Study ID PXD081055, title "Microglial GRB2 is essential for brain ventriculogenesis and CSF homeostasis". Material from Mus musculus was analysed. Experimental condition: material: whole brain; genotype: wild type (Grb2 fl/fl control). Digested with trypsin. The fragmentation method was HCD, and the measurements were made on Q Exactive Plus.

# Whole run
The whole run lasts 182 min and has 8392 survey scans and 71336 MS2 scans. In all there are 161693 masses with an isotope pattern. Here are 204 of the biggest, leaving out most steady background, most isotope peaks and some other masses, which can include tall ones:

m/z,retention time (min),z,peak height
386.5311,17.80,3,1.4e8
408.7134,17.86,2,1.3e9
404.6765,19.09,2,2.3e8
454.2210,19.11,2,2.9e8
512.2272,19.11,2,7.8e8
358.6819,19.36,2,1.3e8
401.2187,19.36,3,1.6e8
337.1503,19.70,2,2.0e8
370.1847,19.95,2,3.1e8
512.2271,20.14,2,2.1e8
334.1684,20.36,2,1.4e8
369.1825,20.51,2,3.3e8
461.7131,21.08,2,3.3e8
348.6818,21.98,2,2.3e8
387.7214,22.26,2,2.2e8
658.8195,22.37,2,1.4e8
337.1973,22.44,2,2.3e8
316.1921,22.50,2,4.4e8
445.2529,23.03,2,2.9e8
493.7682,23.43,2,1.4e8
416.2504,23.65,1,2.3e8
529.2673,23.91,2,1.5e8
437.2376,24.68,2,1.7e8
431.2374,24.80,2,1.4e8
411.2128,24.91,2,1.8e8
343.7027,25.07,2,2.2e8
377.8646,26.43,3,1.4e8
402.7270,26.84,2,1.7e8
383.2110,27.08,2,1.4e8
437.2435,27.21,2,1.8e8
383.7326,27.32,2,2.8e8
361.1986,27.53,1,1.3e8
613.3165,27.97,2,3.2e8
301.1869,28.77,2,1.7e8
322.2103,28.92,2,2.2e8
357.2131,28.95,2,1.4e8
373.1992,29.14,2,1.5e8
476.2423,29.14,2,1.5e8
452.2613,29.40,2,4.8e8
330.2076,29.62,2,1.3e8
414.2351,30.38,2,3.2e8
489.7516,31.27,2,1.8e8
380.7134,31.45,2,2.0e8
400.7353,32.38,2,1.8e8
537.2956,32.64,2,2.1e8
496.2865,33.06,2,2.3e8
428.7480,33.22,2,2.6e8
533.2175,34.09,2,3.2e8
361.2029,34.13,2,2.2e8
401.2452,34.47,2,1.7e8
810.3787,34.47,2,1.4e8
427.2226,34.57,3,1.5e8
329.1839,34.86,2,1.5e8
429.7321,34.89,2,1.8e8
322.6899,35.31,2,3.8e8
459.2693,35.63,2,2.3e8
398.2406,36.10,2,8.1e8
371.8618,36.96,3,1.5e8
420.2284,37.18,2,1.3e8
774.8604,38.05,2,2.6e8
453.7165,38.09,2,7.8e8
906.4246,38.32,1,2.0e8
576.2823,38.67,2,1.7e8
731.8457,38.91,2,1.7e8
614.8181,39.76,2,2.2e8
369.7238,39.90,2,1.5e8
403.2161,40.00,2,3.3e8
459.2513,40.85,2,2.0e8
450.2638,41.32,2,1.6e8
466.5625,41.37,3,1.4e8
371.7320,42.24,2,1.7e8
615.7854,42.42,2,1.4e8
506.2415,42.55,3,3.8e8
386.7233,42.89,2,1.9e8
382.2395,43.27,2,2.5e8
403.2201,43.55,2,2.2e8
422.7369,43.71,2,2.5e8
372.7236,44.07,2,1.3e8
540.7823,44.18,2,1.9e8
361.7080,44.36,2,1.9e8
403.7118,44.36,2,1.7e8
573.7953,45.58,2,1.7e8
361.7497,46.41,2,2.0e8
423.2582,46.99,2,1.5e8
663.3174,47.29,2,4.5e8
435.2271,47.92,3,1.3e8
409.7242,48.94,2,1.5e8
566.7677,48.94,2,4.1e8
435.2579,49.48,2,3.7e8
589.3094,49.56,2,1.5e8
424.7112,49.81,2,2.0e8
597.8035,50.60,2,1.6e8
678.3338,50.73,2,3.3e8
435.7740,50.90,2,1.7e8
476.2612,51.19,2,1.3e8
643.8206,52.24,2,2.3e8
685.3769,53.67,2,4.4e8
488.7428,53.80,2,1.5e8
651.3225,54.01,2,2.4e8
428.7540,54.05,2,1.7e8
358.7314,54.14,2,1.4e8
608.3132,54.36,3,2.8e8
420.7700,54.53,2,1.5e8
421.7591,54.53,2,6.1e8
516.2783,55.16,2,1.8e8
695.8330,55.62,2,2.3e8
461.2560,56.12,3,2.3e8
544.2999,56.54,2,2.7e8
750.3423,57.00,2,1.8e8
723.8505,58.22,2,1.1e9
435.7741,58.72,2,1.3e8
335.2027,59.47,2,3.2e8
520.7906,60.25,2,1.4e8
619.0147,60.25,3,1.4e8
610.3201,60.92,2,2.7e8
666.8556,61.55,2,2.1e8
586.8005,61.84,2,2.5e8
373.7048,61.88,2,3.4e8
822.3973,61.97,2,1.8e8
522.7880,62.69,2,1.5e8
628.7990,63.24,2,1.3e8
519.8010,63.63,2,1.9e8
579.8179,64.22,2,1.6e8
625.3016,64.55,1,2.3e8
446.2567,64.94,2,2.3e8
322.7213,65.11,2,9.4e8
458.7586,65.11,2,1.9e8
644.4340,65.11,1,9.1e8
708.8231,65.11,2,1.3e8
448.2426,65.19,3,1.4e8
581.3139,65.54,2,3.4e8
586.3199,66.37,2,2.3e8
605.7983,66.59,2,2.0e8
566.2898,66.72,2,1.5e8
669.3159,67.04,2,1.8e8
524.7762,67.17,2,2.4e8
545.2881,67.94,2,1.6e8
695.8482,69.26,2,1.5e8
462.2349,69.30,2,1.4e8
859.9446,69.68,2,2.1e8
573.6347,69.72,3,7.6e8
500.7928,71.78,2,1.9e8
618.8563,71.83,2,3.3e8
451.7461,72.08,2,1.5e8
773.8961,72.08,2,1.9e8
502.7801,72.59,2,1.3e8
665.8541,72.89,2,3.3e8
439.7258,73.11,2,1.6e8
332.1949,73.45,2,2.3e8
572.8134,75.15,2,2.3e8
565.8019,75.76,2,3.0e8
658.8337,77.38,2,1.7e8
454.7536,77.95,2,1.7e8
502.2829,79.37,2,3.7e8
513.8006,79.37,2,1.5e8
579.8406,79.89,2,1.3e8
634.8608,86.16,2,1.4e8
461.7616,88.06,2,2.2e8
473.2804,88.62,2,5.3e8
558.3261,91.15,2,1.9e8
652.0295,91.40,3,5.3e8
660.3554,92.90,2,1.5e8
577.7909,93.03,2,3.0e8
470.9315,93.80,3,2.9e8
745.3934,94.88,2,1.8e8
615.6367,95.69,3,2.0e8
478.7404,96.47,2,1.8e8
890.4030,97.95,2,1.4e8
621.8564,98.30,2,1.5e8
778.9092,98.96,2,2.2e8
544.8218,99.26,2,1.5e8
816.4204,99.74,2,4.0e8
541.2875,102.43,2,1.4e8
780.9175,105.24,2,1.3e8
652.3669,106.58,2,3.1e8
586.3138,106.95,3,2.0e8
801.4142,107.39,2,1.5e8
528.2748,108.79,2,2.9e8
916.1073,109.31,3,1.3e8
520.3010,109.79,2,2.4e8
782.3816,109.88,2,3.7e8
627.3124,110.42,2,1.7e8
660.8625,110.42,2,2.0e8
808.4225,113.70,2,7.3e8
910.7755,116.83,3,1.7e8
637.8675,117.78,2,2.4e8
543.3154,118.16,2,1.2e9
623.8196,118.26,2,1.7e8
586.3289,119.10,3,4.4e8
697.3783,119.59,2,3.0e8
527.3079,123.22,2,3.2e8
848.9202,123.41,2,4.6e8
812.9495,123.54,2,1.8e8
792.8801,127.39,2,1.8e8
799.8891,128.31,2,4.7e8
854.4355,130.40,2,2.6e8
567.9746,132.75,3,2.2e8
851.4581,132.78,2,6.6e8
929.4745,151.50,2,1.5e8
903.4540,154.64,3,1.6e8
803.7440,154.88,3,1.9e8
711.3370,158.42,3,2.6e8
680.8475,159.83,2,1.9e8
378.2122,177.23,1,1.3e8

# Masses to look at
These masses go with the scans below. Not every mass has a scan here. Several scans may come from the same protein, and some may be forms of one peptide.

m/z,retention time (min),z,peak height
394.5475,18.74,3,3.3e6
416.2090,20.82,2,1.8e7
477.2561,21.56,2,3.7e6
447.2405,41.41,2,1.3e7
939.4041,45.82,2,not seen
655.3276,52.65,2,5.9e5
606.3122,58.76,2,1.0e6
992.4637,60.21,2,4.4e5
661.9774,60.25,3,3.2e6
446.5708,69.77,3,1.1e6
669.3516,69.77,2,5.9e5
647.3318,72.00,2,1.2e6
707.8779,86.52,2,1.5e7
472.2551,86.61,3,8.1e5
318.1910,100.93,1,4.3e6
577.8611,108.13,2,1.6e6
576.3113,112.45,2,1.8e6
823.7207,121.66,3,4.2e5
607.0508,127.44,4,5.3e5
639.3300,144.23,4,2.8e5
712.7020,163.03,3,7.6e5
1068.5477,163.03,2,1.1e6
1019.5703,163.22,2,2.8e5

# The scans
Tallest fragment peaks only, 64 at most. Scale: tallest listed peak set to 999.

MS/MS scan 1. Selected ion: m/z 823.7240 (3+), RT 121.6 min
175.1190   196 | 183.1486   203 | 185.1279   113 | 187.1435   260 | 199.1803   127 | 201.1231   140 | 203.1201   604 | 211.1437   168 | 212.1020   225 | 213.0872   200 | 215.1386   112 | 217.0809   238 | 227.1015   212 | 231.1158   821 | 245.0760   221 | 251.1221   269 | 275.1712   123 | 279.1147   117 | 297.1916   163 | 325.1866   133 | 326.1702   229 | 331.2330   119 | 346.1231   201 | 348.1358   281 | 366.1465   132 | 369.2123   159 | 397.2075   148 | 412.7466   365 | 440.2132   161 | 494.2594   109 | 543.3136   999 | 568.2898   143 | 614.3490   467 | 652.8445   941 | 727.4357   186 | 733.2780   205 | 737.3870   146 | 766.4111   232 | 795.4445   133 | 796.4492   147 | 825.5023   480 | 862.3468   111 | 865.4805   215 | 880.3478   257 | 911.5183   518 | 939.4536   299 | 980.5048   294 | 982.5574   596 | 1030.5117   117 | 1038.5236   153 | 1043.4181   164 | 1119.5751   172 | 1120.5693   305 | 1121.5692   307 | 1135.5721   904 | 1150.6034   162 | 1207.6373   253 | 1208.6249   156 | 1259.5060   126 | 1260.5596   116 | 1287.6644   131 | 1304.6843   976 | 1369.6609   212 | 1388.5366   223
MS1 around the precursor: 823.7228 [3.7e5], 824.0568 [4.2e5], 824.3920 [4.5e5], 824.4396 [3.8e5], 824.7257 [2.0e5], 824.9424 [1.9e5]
Peptide: AGSEEC[Carbamidomethyl]VFYTDEVASPLAPDLAK
Certainty: firm, 99%
Protein: Protein MTSS 2 (Mtss2, Q6P9S0)
Fragment ions: {"y3 +LAK": 331.23, "y5 +PD": 543.31, "y6 +A": 614.35, "y7 +L": 727.44, "y8(2+) +P": 412.75, "y9 +S": 911.52, "y10 +A": 982.56, "b7": 733.28, "b8 +F": 880.35, "b9 +Y": 1043.42, "b12 +TDE": 1388.54, "y2-NH3": 201.12, "b8-H2O": 862.35, "internal PDL": 326.17, "internal SEE": 346.12, "internal ASPL": 369.21, "internal LAPD": 397.21, "internal PLAPD": 494.26}

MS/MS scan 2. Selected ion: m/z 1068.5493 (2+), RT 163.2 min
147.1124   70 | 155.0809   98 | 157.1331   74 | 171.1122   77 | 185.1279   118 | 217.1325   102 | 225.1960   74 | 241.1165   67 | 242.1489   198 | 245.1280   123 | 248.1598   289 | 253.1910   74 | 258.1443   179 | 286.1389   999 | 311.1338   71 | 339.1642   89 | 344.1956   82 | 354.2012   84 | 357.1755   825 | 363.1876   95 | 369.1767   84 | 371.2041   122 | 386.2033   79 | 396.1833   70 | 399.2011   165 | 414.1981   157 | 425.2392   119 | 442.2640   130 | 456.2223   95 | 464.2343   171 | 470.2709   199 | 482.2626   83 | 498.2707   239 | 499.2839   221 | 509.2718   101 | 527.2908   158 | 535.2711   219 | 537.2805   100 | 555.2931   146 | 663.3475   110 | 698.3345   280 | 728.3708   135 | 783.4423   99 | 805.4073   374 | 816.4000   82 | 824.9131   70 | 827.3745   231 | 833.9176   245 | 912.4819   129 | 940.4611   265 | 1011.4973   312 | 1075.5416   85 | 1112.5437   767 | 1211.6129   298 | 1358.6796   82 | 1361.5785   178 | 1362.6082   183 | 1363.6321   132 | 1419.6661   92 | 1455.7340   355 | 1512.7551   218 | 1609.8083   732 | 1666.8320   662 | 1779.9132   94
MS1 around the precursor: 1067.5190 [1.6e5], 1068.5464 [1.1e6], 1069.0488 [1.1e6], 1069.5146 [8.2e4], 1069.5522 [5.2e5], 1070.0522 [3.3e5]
Peptide: DGLALGPGPFVTALEYATDTK
Certainty: firm, 99%
Protein: Haloacid dehalogenase-like hydrolase domain-containing protein 2 (Hdhd2, Q3UGR5)
Fragment ions: {"y1 +K": 147.11, "y2 +T": 248.16, "y3 +D": 363.19, "y4 +T": 464.23, "y5 +A": 535.27, "y6 +Y": 698.33, "y7 +E": 827.37, "y8 +L": 940.46, "y9 +A": 1011.50, "y10 +T": 1112.54, "y11 +V": 1211.61, "y12 +F": 1358.68, "y13 +P": 1455.73, "y13(2+)": 728.37, "y14 +G": 1512.76, "y15 +P": 1609.81, "y15(2+)": 805.41, "y16 +G": 1666.83, "y16(2+)": 833.92, "y17 +L": 1779.91, "b3 +DGL": 286.14, "b4 +A": 357.18, "y16-H2O(2+)": 824.91, "b4-H2O": 339.16, "b6-H2O": 509.27, "b8-H2O": 663.35, "a3": 258.14, "internal GP": 155.08, "internal LA-CO": 157.13, "internal GL": 171.11, "internal LA": 185.13, "internal PF-CO": 217.13, "internal GLA": 242.15, "internal PF": 245.13, "internal PFV": 344.20, "internal PGPF": 399.20, "internal PGPFV": 498.27}

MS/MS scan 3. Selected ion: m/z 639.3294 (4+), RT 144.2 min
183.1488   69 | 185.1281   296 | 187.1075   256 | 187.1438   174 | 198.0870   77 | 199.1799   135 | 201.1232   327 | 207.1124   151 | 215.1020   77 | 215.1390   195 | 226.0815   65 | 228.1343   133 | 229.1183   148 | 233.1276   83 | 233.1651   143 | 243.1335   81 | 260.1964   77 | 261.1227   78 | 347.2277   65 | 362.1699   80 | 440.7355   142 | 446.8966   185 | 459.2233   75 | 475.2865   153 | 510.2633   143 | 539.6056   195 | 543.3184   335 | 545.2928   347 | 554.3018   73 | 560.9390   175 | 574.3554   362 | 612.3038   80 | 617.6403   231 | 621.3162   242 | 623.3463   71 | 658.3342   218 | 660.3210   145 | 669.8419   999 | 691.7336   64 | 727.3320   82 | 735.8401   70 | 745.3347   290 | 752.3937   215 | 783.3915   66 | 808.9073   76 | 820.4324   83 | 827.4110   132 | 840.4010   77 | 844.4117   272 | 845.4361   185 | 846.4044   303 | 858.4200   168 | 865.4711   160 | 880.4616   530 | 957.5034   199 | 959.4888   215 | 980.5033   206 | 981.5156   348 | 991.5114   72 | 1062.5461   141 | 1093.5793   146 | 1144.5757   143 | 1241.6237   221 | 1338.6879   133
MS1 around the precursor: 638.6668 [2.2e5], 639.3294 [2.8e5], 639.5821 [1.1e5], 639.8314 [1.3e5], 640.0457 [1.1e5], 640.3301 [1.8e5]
Peptide: ALQSLLESLTC[Carbamidomethyl]PPYTPTQHLER
Certainty: good, 90%
Protein: CYFIP-related Rac1 interactor A (Cyria, Q8BHZ0)
Fragment ions: {"y4": 554.30, "y7 +PTQ": 880.46, "y7(2+)": 440.74, "y8 +T": 981.52, "y9 +Y": 1144.58, "y10 +P": 1241.62, "y10(2+)": 621.32, "y11 +P": 1338.69, "y11(2+)": 669.84, "y11(3+)": 446.90, "b2 +AL": 185.13, "y10-H2O(2+)": 612.30, "internal PYT": 362.17, "internal PPYT": 459.22}

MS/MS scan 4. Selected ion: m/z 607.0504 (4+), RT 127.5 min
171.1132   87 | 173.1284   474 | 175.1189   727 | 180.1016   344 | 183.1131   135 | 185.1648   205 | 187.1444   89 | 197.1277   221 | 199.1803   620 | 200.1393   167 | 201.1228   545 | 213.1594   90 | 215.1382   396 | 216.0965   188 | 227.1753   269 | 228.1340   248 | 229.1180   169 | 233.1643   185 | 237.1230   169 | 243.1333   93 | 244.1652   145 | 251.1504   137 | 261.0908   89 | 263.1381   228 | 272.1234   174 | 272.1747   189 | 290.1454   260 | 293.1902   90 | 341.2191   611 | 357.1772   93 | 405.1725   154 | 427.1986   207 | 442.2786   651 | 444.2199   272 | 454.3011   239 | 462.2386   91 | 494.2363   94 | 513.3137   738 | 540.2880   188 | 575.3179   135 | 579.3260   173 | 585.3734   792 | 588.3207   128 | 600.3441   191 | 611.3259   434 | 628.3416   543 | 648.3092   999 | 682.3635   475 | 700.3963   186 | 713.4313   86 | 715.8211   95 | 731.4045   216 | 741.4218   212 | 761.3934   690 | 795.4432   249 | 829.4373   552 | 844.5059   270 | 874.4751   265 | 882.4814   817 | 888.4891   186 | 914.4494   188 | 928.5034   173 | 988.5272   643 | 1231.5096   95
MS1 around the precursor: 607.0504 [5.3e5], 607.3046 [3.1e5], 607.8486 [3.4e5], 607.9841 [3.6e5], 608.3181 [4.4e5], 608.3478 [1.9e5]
Peptide: LSFTDHPTAEMEAISLAALHDR
Certainty: good, 90%
Protein: Phosphoribosylformylglycinamidine synthase (Pfas, Q5SUR0)
Fragment ions: {"y1 +R": 175.12, "y2 +D": 290.15, "y4 +LH": 540.29, "y5 +A": 611.33, "y6 +A": 682.36, "y7 +L": 795.44, "y8 +S": 882.48, "b2 +LS": 201.12, "b13(2+)": 715.82, "b2-H2O": 183.11, "a2": 173.13}
Looks chimeric with: IINLLGFPGDR (2+), giving b2 227.18, b3 341.22, y4 444.22, b4 454.30, y6 648.31, y7 761.39, y8 874.48

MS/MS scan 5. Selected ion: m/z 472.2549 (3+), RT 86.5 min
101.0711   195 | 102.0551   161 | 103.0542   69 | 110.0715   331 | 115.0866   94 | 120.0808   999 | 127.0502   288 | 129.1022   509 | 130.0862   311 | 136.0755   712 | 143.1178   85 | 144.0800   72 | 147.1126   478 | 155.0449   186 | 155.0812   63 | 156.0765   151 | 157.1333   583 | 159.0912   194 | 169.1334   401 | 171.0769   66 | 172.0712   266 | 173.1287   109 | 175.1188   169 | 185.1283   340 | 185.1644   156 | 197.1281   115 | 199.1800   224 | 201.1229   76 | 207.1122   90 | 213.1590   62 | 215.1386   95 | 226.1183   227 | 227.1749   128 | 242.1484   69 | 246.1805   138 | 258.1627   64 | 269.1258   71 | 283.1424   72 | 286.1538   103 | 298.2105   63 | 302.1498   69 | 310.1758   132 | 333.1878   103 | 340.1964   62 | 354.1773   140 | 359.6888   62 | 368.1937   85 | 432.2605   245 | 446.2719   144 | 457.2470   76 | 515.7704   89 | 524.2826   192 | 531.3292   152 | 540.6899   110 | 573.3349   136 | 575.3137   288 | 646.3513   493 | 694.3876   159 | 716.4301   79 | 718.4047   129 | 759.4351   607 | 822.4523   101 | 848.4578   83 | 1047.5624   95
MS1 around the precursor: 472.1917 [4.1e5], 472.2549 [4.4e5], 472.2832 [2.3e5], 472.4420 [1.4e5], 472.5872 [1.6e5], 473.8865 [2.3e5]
Peptide: GNPVPQQYVWVK
Certainty: firm, 99%
Protein: Cell adhesion molecule 3 (Cadm3, Q99N28)
Fragment ions: {"y1 +K": 147.11, "y2 +V": 246.18, "y3 +W": 432.26, "y4 +V": 531.33, "y5 +Y": 694.39, "y6 +Q": 822.45, "y8 +PQ": 1047.56, "y8(2+)": 524.28, "b2 +GN": 172.07, "b3 +P": 269.13, "b4 +V": 368.19, "y1-H2O": 129.10, "y1-NH3": 130.09, "y8-NH3(2+)": 515.77, "b2-NH3": 155.04, "a4": 340.20, "internal PQQ": 354.18, "Q immonium": 101.07, "Y immonium": 136.08, "W immonium": 159.09}
Looks chimeric with: AILAELTGR (2+), giving y1 175.12, b2 185.13, b3 298.21, y3 333.19, y4 446.27, y5 575.31, y6 646.35, y7 759.44

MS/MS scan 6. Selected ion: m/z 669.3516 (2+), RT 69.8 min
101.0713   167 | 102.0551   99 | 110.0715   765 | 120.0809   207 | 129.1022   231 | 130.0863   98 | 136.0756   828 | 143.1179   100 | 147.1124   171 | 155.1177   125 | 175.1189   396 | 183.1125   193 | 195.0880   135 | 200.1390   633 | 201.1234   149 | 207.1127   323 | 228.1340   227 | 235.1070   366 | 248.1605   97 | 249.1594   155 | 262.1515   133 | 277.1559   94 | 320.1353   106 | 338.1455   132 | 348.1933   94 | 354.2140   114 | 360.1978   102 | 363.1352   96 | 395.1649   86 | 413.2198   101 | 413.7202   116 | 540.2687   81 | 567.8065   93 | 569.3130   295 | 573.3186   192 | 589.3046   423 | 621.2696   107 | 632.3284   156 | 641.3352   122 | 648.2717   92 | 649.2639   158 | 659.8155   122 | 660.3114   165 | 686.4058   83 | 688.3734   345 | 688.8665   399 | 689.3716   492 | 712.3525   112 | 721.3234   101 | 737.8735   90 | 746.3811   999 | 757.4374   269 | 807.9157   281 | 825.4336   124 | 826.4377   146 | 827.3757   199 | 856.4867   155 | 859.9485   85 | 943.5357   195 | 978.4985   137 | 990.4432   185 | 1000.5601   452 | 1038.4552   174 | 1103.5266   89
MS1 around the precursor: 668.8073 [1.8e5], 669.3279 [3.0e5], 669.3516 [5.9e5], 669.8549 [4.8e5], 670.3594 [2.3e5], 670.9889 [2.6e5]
Peptide: AEHGSVALPAVMR
Certainty: firm, 99%
Protein: Talin-2 (Tln2, Q71LX4)
Fragment ions: {"y1 +R": 175.12, "y5": 573.32, "y6 +L": 686.41, "y7 +A": 757.44, "y9 +SV": 943.54, "y10 +G": 1000.56, "y11(2+) +H": 569.31, "b3 +AEH": 338.15, "b4 +G": 395.16, "b3-H2O": 320.14, "E immonium": 102.06, "H immonium": 110.07}
Looks chimeric with: YALYDATYETK (2+), giving y1 147.11, b2 235.11, y2 248.16, b3 348.19, y4 540.27, y6 712.35, y7 827.38, y8 990.44, y9 1103.53

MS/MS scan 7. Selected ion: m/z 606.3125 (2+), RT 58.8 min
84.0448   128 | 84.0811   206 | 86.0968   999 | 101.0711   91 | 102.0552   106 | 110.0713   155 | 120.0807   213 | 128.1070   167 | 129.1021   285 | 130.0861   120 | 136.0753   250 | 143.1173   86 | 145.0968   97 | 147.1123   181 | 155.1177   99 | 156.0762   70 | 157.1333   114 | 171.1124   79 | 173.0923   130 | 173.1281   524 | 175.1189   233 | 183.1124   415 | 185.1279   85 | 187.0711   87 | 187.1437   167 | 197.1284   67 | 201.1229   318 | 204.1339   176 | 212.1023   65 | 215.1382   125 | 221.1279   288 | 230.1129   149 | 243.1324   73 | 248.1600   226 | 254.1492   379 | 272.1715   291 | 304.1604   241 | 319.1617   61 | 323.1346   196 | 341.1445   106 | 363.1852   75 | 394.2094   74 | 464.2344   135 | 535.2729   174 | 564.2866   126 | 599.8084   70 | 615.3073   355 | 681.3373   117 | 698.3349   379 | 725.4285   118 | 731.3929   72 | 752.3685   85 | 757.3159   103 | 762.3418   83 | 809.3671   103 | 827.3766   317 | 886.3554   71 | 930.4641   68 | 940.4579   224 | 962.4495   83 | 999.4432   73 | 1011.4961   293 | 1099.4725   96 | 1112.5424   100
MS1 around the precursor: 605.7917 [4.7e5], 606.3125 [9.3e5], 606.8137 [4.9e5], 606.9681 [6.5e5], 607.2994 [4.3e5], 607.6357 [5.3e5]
Compared with scan 2, the neutral mass is about 924.47 Da lighter. Recurring here: that scan's y3, y4, y5, y6, y7, y8, y9 and y10.
Peptide: VTALEYATDTK
Certainty: firm, 99%
Protein: Haloacid dehalogenase-like hydrolase domain-containing protein 2 (Hdhd2, Q3UGR5)
Fragment ions: {"y1 +K": 147.11, "y2 +T": 248.16, "y3 +D": 363.19, "y4 +T": 464.23, "y5 +A": 535.27, "y6 +Y": 698.33, "y7 +E": 827.38, "y8 +L": 940.46, "y9 +A": 1011.50, "y10 +T": 1112.54, "b2 +VT": 201.12, "y1-H2O": 129.10, "y1-NH3": 130.09, "y7-H2O": 809.37, "b2-H2O": 183.11, "b3-H2O": 254.15, "a2": 173.13, "internal TA-CO": 145.10, "internal AL-CO": 157.13, "internal TA": 173.09, "internal AL": 185.13, "internal LE-CO": 215.14, "internal LE": 243.13, "E-H2O immonium": 84.04, "K-NH3 immonium": 84.08, "L/I immonium": 86.10, "E immonium": 102.06, "Y immonium": 136.08}

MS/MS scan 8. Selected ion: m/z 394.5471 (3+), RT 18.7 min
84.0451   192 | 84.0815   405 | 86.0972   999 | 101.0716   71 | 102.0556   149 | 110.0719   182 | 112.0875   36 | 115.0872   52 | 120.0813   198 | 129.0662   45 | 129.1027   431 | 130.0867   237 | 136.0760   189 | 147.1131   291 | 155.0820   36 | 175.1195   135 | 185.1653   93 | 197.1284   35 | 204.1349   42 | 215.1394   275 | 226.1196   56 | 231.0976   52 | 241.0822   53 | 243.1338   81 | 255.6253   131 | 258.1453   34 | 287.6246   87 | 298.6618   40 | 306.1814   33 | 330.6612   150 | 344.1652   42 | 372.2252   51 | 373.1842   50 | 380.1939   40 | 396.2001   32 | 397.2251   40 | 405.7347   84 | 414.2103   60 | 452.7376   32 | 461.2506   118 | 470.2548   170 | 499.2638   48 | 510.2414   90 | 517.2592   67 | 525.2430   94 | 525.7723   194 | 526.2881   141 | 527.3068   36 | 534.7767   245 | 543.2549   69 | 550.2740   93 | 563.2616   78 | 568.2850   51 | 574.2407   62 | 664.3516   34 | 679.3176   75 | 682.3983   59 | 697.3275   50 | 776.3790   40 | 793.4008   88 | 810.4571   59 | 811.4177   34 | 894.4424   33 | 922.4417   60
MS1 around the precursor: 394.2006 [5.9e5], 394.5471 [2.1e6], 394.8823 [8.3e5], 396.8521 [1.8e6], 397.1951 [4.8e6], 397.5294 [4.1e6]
Peptide: LEEQRPGPQK
Certainty: firm, 99%
Protein: Rap1 GTPase-activating protein 2 (Rap1gap2, Q5SVL6)
Fragment ions: {"y1 +K": 147.11, "y3 +PQ": 372.23, "y6 +RPG": 682.40, "y7 +Q": 810.46, "y7(2+)": 405.73, "y8(2+) +E": 470.25, "y9(2+) +E": 534.78, "b2 +LE": 243.13, "y1-H2O": 129.10, "y1-NH3": 130.09, "y2-NH3": 258.15, "y7-NH3(2+)": 397.23, "y8-H2O(2+)": 461.25, "y9-H2O(2+)": 525.77, "a2": 215.14, "internal PG": 155.08, "internal PQ": 226.12, "internal PGPQ": 380.19, "internal EQR-H2O": 396.20, "internal EQR": 414.21, "internal EEQR": 543.25, "E-H2O immonium": 84.05, "K-NH3 immonium": 84.08, "L/I immonium": 86.10, "Q immonium": 101.07, "E immonium": 102.06, "R-NH3 immonium": 112.09}

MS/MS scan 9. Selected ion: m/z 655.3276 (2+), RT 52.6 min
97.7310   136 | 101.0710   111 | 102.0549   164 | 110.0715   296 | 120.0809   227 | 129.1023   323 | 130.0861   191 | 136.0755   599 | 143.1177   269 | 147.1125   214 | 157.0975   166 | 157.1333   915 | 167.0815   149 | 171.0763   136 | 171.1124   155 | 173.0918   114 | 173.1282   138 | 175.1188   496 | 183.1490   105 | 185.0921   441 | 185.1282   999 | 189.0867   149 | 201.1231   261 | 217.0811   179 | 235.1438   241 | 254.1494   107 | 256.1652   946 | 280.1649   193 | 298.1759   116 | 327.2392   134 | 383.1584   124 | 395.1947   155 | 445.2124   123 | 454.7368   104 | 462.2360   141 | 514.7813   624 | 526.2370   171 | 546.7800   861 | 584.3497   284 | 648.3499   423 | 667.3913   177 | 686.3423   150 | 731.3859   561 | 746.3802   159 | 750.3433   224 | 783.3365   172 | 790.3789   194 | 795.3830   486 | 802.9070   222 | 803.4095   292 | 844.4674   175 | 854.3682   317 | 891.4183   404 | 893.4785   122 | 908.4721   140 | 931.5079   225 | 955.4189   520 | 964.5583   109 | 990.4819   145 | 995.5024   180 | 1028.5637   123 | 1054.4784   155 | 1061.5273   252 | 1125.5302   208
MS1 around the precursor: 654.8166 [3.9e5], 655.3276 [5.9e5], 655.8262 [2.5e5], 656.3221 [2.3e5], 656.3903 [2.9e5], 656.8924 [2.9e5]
Peptide: AIAVTAQEMM[Oxidation]TK
Certainty: good, 90%
Could also be: AIAVTAQEM[Oxidation]MTK (speculative, 5%)
Too few site-determining ions to place the modification firmly.
Protein: a variant or close relative of Talin-2 (Tln2, Q71LX4)
Fragment ions under the best match: {"y1 +K": 147.11, "y3 +M[Oxidation]T": 395.19, "y4 +M": 526.24, "y6 +QE": 783.34, "y7 +A": 854.37, "y8 +T": 955.42, "y9 +V": 1054.48, "y10 +A": 1125.53, "b2 +AI": 185.13, "b3 +A": 256.17, "y1-H2O": 129.10, "y1-NH3": 130.09, "y4-CH4SO": 462.24, "y7-CH4SO": 790.38, "y8-CH4SO": 891.42, "y10-CH4SO": 1061.53, "a2": 157.13, "Q immonium": 101.07, "E immonium": 102.05}

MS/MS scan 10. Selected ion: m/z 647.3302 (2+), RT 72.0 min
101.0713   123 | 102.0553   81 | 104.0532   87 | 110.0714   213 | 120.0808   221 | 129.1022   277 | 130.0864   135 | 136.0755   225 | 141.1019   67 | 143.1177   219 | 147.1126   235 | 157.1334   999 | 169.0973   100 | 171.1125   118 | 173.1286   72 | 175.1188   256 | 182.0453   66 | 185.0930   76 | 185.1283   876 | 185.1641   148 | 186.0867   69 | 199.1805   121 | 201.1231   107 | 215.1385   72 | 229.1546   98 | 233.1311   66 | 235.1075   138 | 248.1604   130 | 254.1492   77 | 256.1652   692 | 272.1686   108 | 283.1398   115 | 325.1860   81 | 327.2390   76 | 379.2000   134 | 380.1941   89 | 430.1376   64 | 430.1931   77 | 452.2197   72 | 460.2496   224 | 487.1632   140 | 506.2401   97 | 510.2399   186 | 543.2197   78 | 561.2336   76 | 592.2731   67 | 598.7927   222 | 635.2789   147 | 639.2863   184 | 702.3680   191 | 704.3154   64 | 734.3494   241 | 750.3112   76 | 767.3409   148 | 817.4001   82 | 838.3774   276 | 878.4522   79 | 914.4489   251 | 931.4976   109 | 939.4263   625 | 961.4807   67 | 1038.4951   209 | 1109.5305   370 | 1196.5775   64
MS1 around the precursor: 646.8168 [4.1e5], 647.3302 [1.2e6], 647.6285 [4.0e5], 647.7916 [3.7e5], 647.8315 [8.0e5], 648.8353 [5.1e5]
Compared with scan 9, this peptide measures about 15.99 Da lighter. Recurring here: scan 9's b2, b3 and y1. Shifted by that mass: scan 9's y3 to 379.20, y4 to 510.24, y6 to 767.34, y7 to 838.38, y8 to 939.43.
Peptide: AIAVTAQEMMTK
Certainty: firm, 99%
Protein: a variant or close relative of Talin-2 (Tln2, Q71LX4)
Fragment ions: {"y1 +K": 147.11, "y2 +T": 248.16, "y3 +M": 379.20, "y4 +M": 510.24, "y5 +E": 639.29, "y6 +Q": 767.34, "y7 +A": 838.38, "y8 +T": 939.43, "y9 +V": 1038.50, "y10 +A": 1109.53, "b2 +AI": 185.13, "b3 +A": 256.17, "y1-H2O": 129.10, "y1-NH3": 130.09, "y6-NH3": 750.31, "a2": 157.13, "internal AV-CO": 143.12, "internal AV": 171.11, "internal VT-CO": 173.13, "internal VT": 201.12, "internal TAQE": 430.19, "Q immonium": 101.07, "E immonium": 102.06, "M immonium": 104.05}

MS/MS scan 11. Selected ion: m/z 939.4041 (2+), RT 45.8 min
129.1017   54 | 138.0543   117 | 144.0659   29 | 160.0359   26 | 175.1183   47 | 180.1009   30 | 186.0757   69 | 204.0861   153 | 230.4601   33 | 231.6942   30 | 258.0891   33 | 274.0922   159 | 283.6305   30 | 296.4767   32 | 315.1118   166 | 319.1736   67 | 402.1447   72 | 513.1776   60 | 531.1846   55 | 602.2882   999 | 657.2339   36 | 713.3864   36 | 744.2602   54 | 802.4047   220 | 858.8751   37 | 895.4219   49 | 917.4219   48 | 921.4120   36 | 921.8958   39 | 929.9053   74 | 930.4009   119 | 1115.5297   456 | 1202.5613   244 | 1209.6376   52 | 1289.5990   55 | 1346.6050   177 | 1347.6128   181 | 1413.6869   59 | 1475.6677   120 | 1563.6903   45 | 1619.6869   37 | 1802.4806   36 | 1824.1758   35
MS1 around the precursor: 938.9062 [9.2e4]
Peptide: C[Carbamidomethyl]PGSEGSSPTDSIPGEGSR picked at isotope +1
Certainty: firm, 99%
Protein: SURP and G-patch domain-containing protein 2 (Sugp2, Q8CH09)
Fragment ions: {"y1 +R": 175.12, "y3 +GS": 319.17, "y6 +PGE": 602.29, "y8 +SI": 802.40, "y9 +D": 917.42, "y11 +PT": 1115.53, "y12 +S": 1202.56, "y13 +S": 1289.60, "y14 +G": 1346.61, "y15 +E": 1475.67, "y17 +GS": 1619.69, "y18(2+) +P": 858.88, "b2 +C[Carbamidomethyl]P": 258.09, "b3 +G": 315.11, "b4 +S": 402.14, "b5 +E": 531.18, "b5-H2O": 513.18, "b7-H2O": 657.23, "b8-H2O": 744.26, "prec-H2O(2+)": 929.91, "prec-NH3(2+)": 930.40, "y14 M+1": 1347.61}

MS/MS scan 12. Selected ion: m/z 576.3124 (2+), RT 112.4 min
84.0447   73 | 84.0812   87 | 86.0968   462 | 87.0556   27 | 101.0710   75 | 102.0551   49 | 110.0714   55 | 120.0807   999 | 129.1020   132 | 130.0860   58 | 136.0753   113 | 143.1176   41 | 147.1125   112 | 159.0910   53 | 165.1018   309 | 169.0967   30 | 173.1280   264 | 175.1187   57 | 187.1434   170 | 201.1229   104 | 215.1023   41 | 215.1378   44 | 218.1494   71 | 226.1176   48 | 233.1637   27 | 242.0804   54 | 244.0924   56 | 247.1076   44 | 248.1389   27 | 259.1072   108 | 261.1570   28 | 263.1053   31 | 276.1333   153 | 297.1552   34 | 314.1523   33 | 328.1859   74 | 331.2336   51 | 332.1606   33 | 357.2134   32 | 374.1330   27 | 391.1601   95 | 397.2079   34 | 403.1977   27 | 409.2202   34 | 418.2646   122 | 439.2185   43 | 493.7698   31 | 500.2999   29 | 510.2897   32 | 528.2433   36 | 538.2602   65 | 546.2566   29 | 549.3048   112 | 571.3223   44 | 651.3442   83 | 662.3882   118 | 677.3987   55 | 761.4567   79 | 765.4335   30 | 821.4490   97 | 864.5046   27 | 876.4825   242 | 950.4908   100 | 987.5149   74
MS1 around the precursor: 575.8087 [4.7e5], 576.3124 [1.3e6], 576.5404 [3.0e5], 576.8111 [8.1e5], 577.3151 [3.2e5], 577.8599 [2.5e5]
Peptide: FQDVLMSLAK
Certainty: firm, 99%
Protein: Talin-2 (Tln2, Q71LX4)
Fragment ions: {"y1 +K": 147.11, "y2 +A": 218.15, "y3 +L": 331.23, "y4 +S": 418.26, "y5 +M": 549.30, "y6 +L": 662.39, "y7 +V": 761.46, "y8 +D": 876.48, "b2 +FQ": 276.13, "b3 +D": 391.16, "y1-H2O": 129.10, "y1-NH3": 130.09, "y2-NH3": 201.12, "y9-H2O(2+)": 493.77, "b2-NH3": 259.11, "b3-NH3": 374.13, "a2": 248.14, "internal DV": 215.10, "internal QD": 244.09, "internal LMS-H2O": 314.15, "internal DVL": 328.19, "internal LMS": 332.16, "internal MSLA": 403.20, "Q-NH3 immonium": 84.04, "K-NH3 immonium": 84.08, "L/I immonium": 86.10, "Q immonium": 101.07, "F immonium": 120.08}

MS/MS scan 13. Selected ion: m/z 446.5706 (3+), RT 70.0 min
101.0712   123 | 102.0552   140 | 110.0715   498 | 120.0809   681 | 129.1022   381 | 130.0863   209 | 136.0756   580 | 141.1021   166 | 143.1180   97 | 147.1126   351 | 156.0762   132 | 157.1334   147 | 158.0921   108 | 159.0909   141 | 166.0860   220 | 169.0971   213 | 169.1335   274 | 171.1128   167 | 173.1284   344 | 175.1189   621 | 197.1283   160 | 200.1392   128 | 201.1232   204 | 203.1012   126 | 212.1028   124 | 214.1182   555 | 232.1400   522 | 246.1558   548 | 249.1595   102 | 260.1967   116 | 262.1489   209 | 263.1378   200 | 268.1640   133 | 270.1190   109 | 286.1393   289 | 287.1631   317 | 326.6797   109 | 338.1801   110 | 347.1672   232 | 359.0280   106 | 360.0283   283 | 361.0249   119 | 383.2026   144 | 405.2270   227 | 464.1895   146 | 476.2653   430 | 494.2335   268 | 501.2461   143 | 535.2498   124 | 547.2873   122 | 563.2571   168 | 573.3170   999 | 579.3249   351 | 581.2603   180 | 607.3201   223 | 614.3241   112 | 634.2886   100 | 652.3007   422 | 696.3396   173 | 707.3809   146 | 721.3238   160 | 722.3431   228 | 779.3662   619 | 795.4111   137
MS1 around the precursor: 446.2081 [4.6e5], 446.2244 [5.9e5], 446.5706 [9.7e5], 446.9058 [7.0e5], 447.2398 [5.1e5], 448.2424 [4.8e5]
Peptide: AEHGSVALPAVMR
Certainty: firm, 99%
Protein: Talin-2 (Tln2, Q71LX4)
Fragment ions: {"y1 +R": 175.12, "y3 +VM": 405.23, "y4 +A": 476.27, "y5 +P": 573.32, "y5(2+)": 287.16, "b6": 581.26, "b7 +A": 652.30, "b8(2+) +L": 383.20, "y1-NH3": 158.09, "b5-H2O": 464.19, "b6-H2O": 563.26, "b7-H2O": 634.29, "internal PAV": 268.16, "E immonium": 102.06, "H immonium": 110.07}

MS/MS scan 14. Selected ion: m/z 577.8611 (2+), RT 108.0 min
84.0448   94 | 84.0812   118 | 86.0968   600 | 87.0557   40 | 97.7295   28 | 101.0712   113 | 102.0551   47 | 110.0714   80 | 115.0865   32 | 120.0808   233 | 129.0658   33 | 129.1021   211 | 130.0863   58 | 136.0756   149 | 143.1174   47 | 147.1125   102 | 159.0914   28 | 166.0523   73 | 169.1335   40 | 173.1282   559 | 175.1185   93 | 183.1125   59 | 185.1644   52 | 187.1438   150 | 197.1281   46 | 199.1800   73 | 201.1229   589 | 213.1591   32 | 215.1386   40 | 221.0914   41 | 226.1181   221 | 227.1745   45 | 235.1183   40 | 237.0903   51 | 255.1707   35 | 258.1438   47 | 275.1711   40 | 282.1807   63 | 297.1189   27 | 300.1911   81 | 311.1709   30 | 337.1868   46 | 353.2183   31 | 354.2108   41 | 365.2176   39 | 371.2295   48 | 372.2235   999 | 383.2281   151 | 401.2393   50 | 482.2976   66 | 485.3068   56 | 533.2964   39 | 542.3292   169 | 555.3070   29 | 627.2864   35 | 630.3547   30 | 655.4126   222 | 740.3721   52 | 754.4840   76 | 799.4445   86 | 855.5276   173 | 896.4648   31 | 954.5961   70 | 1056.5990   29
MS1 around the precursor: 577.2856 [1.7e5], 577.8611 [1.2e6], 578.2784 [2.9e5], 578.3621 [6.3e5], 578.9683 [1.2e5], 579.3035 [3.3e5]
Peptide: SLVTVLGIPQK
Certainty: firm, 99%
Protein: Cell adhesion molecule 3 (Cadm3, Q99N28)
Fragment ions: {"y1 +K": 147.11, "y2 +Q": 275.17, "y3 +P": 372.22, "y4 +I": 485.31, "y5 +G": 542.33, "y6 +L": 655.41, "y7 +V": 754.48, "y8 +T": 855.53, "y9 +V": 954.60, "b2 +SL": 201.12, "b3 +V": 300.19, "b4 +T": 401.24, "y1-H2O": 129.10, "y1-NH3": 130.09, "y2-NH3": 258.14, "y3-H2O": 354.21, "b2-H2O": 183.11, "b3-H2O": 282.18, "b4-H2O": 383.23, "b5-H2O": 482.30, "a2": 173.13, "internal LV-CO": 185.16, "internal LV": 213.16, "internal PQ": 226.12, "internal TVLG": 371.23, "Q-NH3 immonium": 84.04, "K-NH3 immonium": 84.08, "L/I immonium": 86.10, "Q immonium": 101.07}

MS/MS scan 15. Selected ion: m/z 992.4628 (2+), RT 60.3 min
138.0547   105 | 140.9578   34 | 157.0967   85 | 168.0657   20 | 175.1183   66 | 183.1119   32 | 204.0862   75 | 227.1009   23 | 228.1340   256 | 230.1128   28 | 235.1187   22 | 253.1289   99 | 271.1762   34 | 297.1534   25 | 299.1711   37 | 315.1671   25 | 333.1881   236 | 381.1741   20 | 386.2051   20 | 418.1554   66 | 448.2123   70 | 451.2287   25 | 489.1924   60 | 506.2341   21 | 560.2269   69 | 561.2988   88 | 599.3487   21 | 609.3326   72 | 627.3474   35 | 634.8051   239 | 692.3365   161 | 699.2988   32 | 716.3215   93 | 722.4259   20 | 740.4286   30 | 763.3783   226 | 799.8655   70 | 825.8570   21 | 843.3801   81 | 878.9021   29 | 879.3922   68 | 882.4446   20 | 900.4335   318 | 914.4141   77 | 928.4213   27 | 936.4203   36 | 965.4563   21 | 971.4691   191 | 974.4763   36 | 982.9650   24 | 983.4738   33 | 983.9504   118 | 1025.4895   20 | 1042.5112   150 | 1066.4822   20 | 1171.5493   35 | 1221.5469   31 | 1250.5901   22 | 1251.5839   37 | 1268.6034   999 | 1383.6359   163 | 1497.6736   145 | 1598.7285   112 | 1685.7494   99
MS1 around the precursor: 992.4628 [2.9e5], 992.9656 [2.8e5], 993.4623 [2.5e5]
Peptide: GVAASTNDPEAAHAMLDSAR
Certainty: firm, 99%
Protein: Talin-2 (Tln2, Q71LX4)
Fragment ions: {"y1 +R": 175.12, "y3 +SA": 333.19, "y4 +D": 448.21, "y5 +L": 561.30, "y6 +M": 692.34, "y7 +A": 763.38, "y8 +H": 900.43, "y9 +A": 971.47, "y10 +A": 1042.51, "y11 +E": 1171.55, "y12 +P": 1268.60, "y12(2+)": 634.81, "y13 +D": 1383.64, "y14 +N": 1497.67, "y15 +T": 1598.73, "y15(2+)": 799.87, "y16 +S": 1685.75, "y16(2+)": 843.38, "y17(2+) +A": 878.90, "y18(2+) +A": 914.41, "b2 +GV": 157.10, "b3 +A": 228.13, "b4 +A": 299.17, "b5 +S": 386.21, "b8 +TND": 716.32, "b13": 1221.55, "y10-NH3": 1025.49, "y12-H2O": 1250.59, "y12-NH3": 1251.58, "b8-NH3": 699.30, "b12-H2O": 1066.48, "a4": 271.18, "prec-NH3(2+)": 983.95, "internal PE": 227.10, "internal AAS": 230.11, "internal STND": 418.16, "internal PEAAH": 506.23}

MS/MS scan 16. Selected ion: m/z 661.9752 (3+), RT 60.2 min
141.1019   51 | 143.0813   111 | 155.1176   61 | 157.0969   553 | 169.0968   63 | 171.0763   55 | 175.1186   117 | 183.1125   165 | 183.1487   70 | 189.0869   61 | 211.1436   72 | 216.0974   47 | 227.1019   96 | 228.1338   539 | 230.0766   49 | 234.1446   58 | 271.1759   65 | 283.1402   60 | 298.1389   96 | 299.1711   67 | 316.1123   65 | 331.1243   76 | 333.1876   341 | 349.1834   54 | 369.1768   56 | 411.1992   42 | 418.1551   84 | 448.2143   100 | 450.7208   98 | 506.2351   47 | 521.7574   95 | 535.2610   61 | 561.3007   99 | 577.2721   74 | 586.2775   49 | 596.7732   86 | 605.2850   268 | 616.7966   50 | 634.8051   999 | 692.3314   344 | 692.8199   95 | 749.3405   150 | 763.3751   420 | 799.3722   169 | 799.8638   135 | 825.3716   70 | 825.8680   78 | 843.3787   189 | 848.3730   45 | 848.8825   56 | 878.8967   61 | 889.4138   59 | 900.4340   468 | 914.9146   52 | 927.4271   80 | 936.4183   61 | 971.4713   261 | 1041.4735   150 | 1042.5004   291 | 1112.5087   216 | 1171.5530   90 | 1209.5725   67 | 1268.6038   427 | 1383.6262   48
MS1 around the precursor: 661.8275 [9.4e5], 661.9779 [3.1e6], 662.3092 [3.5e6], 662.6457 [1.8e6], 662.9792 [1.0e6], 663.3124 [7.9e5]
Same neutral mass as scan 15, in a different charge state and at about the same time. Recurring here: scan 15's y10, y11, y12, y12(2+), y13, y15(2+), y16(2+) and y17(2+).
Peptide: GVAASTNDPEAAHAMLDSAR
Certainty: firm, 99%
Protein: Talin-2 (Tln2, Q71LX4)
Fragment ions: {"y1 +R": 175.12, "y3 +SA": 333.19, "y4 +D": 448.21, "y5 +L": 561.30, "y6 +M": 692.33, "y7 +A": 763.38, "y8 +H": 900.43, "y8(2+)": 450.72, "y9 +A": 971.47, "y10 +A": 1042.50, "y10(2+)": 521.76, "y11 +E": 1171.55, "y11(2+)": 586.28, "y12 +P": 1268.60, "y12(2+)": 634.81, "y13 +D": 1383.63, "y14(2+) +N": 749.34, "y15(2+) +T": 799.86, "y16(2+) +S": 843.38, "y17(2+) +A": 878.90, "b2 +GV": 157.10, "b3 +A": 228.13, "b4 +A": 299.17, "y4-NH3(2+)": 216.10, "y11-H2O(2+)": 577.27, "a4": 271.18, "internal AA": 143.08, "internal ST-H2O": 171.08, "internal ST": 189.09, "internal PE": 227.10, "internal ND": 230.08, "internal PEA": 298.14, "internal TND": 331.12, "internal PEAA": 369.18, "internal STND": 418.16, "internal PEAAH": 506.24}

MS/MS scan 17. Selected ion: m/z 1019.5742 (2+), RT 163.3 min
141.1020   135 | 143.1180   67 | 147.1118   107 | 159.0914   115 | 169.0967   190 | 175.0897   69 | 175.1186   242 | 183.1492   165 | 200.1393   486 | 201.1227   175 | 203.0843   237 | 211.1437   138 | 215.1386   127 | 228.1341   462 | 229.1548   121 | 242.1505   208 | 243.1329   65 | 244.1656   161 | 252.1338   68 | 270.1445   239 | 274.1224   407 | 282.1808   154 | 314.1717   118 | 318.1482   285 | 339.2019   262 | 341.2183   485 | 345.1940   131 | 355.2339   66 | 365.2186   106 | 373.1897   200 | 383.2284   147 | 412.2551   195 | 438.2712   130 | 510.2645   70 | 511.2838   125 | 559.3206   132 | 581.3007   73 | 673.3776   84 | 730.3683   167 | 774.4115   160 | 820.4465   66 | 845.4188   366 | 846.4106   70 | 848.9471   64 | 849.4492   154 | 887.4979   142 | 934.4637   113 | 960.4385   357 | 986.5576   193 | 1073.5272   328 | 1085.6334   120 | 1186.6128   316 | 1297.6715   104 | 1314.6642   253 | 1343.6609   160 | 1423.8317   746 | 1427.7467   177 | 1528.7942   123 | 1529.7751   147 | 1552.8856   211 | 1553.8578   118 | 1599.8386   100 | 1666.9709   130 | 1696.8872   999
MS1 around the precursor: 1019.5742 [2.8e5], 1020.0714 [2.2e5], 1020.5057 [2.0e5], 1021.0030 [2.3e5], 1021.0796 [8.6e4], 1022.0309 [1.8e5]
Peptide: AMAVLEPLQVVITNFPAPK
Certainty: good, 95%
Protein: Glutamine--tRNA ligase (Qars1, Q8BML9)
Fragment ions: {"y1 +K": 147.11, "y2 +P": 244.17, "y4 +PA": 412.26, "y5 +F": 559.32, "y7 +TN": 774.41, "y8 +I": 887.50, "y9 +V": 986.56, "y10 +V": 1085.63, "y13 +PLQ": 1423.83, "y14 +E": 1552.89, "b2 +AM": 203.08, "b3 +A": 274.12, "b4 +V": 373.19, "a2": 175.09, "a4": 345.19, "internal PLQ": 339.20, "internal LQV": 341.22, "internal PLQV": 438.27}

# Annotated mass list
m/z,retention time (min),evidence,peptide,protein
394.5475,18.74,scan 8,LEEQRPGPQK,Rap1gap2
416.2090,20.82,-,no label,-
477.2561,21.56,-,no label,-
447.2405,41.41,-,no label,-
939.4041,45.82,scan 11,C[Carbamidomethyl]PGSEGSSPTDSIPGEGSR picked at isotope +1,Sugp2
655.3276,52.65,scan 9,AIAVTAQEMM[Oxidation]TK (site uncertain),a variant or close relative of Tln2
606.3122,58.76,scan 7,VTALEYATDTK,Hdhd2
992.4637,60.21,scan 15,GVAASTNDPEAAHAMLDSAR,Tln2
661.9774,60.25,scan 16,GVAASTNDPEAAHAMLDSAR,Tln2
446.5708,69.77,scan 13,AEHGSVALPAVMR,Tln2
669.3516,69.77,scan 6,AEHGSVALPAVMR,Tln2
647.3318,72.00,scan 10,AIAVTAQEMMTK,a variant or close relative of Tln2
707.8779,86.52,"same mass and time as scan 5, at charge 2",GNPVPQQYVWVK,Cadm3
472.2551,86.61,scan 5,GNPVPQQYVWVK,Cadm3
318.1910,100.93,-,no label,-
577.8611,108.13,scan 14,SLVTVLGIPQK,Cadm3
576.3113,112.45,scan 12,FQDVLMSLAK,Tln2
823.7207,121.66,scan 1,AGSEEC[Carbamidomethyl]VFYTDEVASPLAPDLAK,Mtss2
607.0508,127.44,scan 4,LSFTDHPTAEMEAISLAALHDR,Pfas
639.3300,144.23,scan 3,ALQSLLESLTC[Carbamidomethyl]PPYTPTQHLER,Cyria
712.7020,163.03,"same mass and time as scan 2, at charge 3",DGLALGPGPFVTALEYATDTK,Hdhd2
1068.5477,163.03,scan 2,DGLALGPGPFVTALEYATDTK,Hdhd2
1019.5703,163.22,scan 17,AMAVLEPLQVVITNFPAPK,Qars1

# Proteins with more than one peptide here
- Scans 2 and 7: 2 peptides of Haloacid dehalogenase-like hydrolase domain-containing protein 2 (Hdhd2, Q3UGR5). These scans cover residues 153-173 of its 259 residues.
- Scans 5 and 14: 2 peptides of Cell adhesion molecule 3 (Cadm3, Q99N28). These scans cover residues 120-130 and 256-267 of its 396 residues.
- Scans 6, 9, 10, 12, 13, 15 and 16: 4 peptides of Talin-2 (Tln2, Q71LX4) or of its close relatives.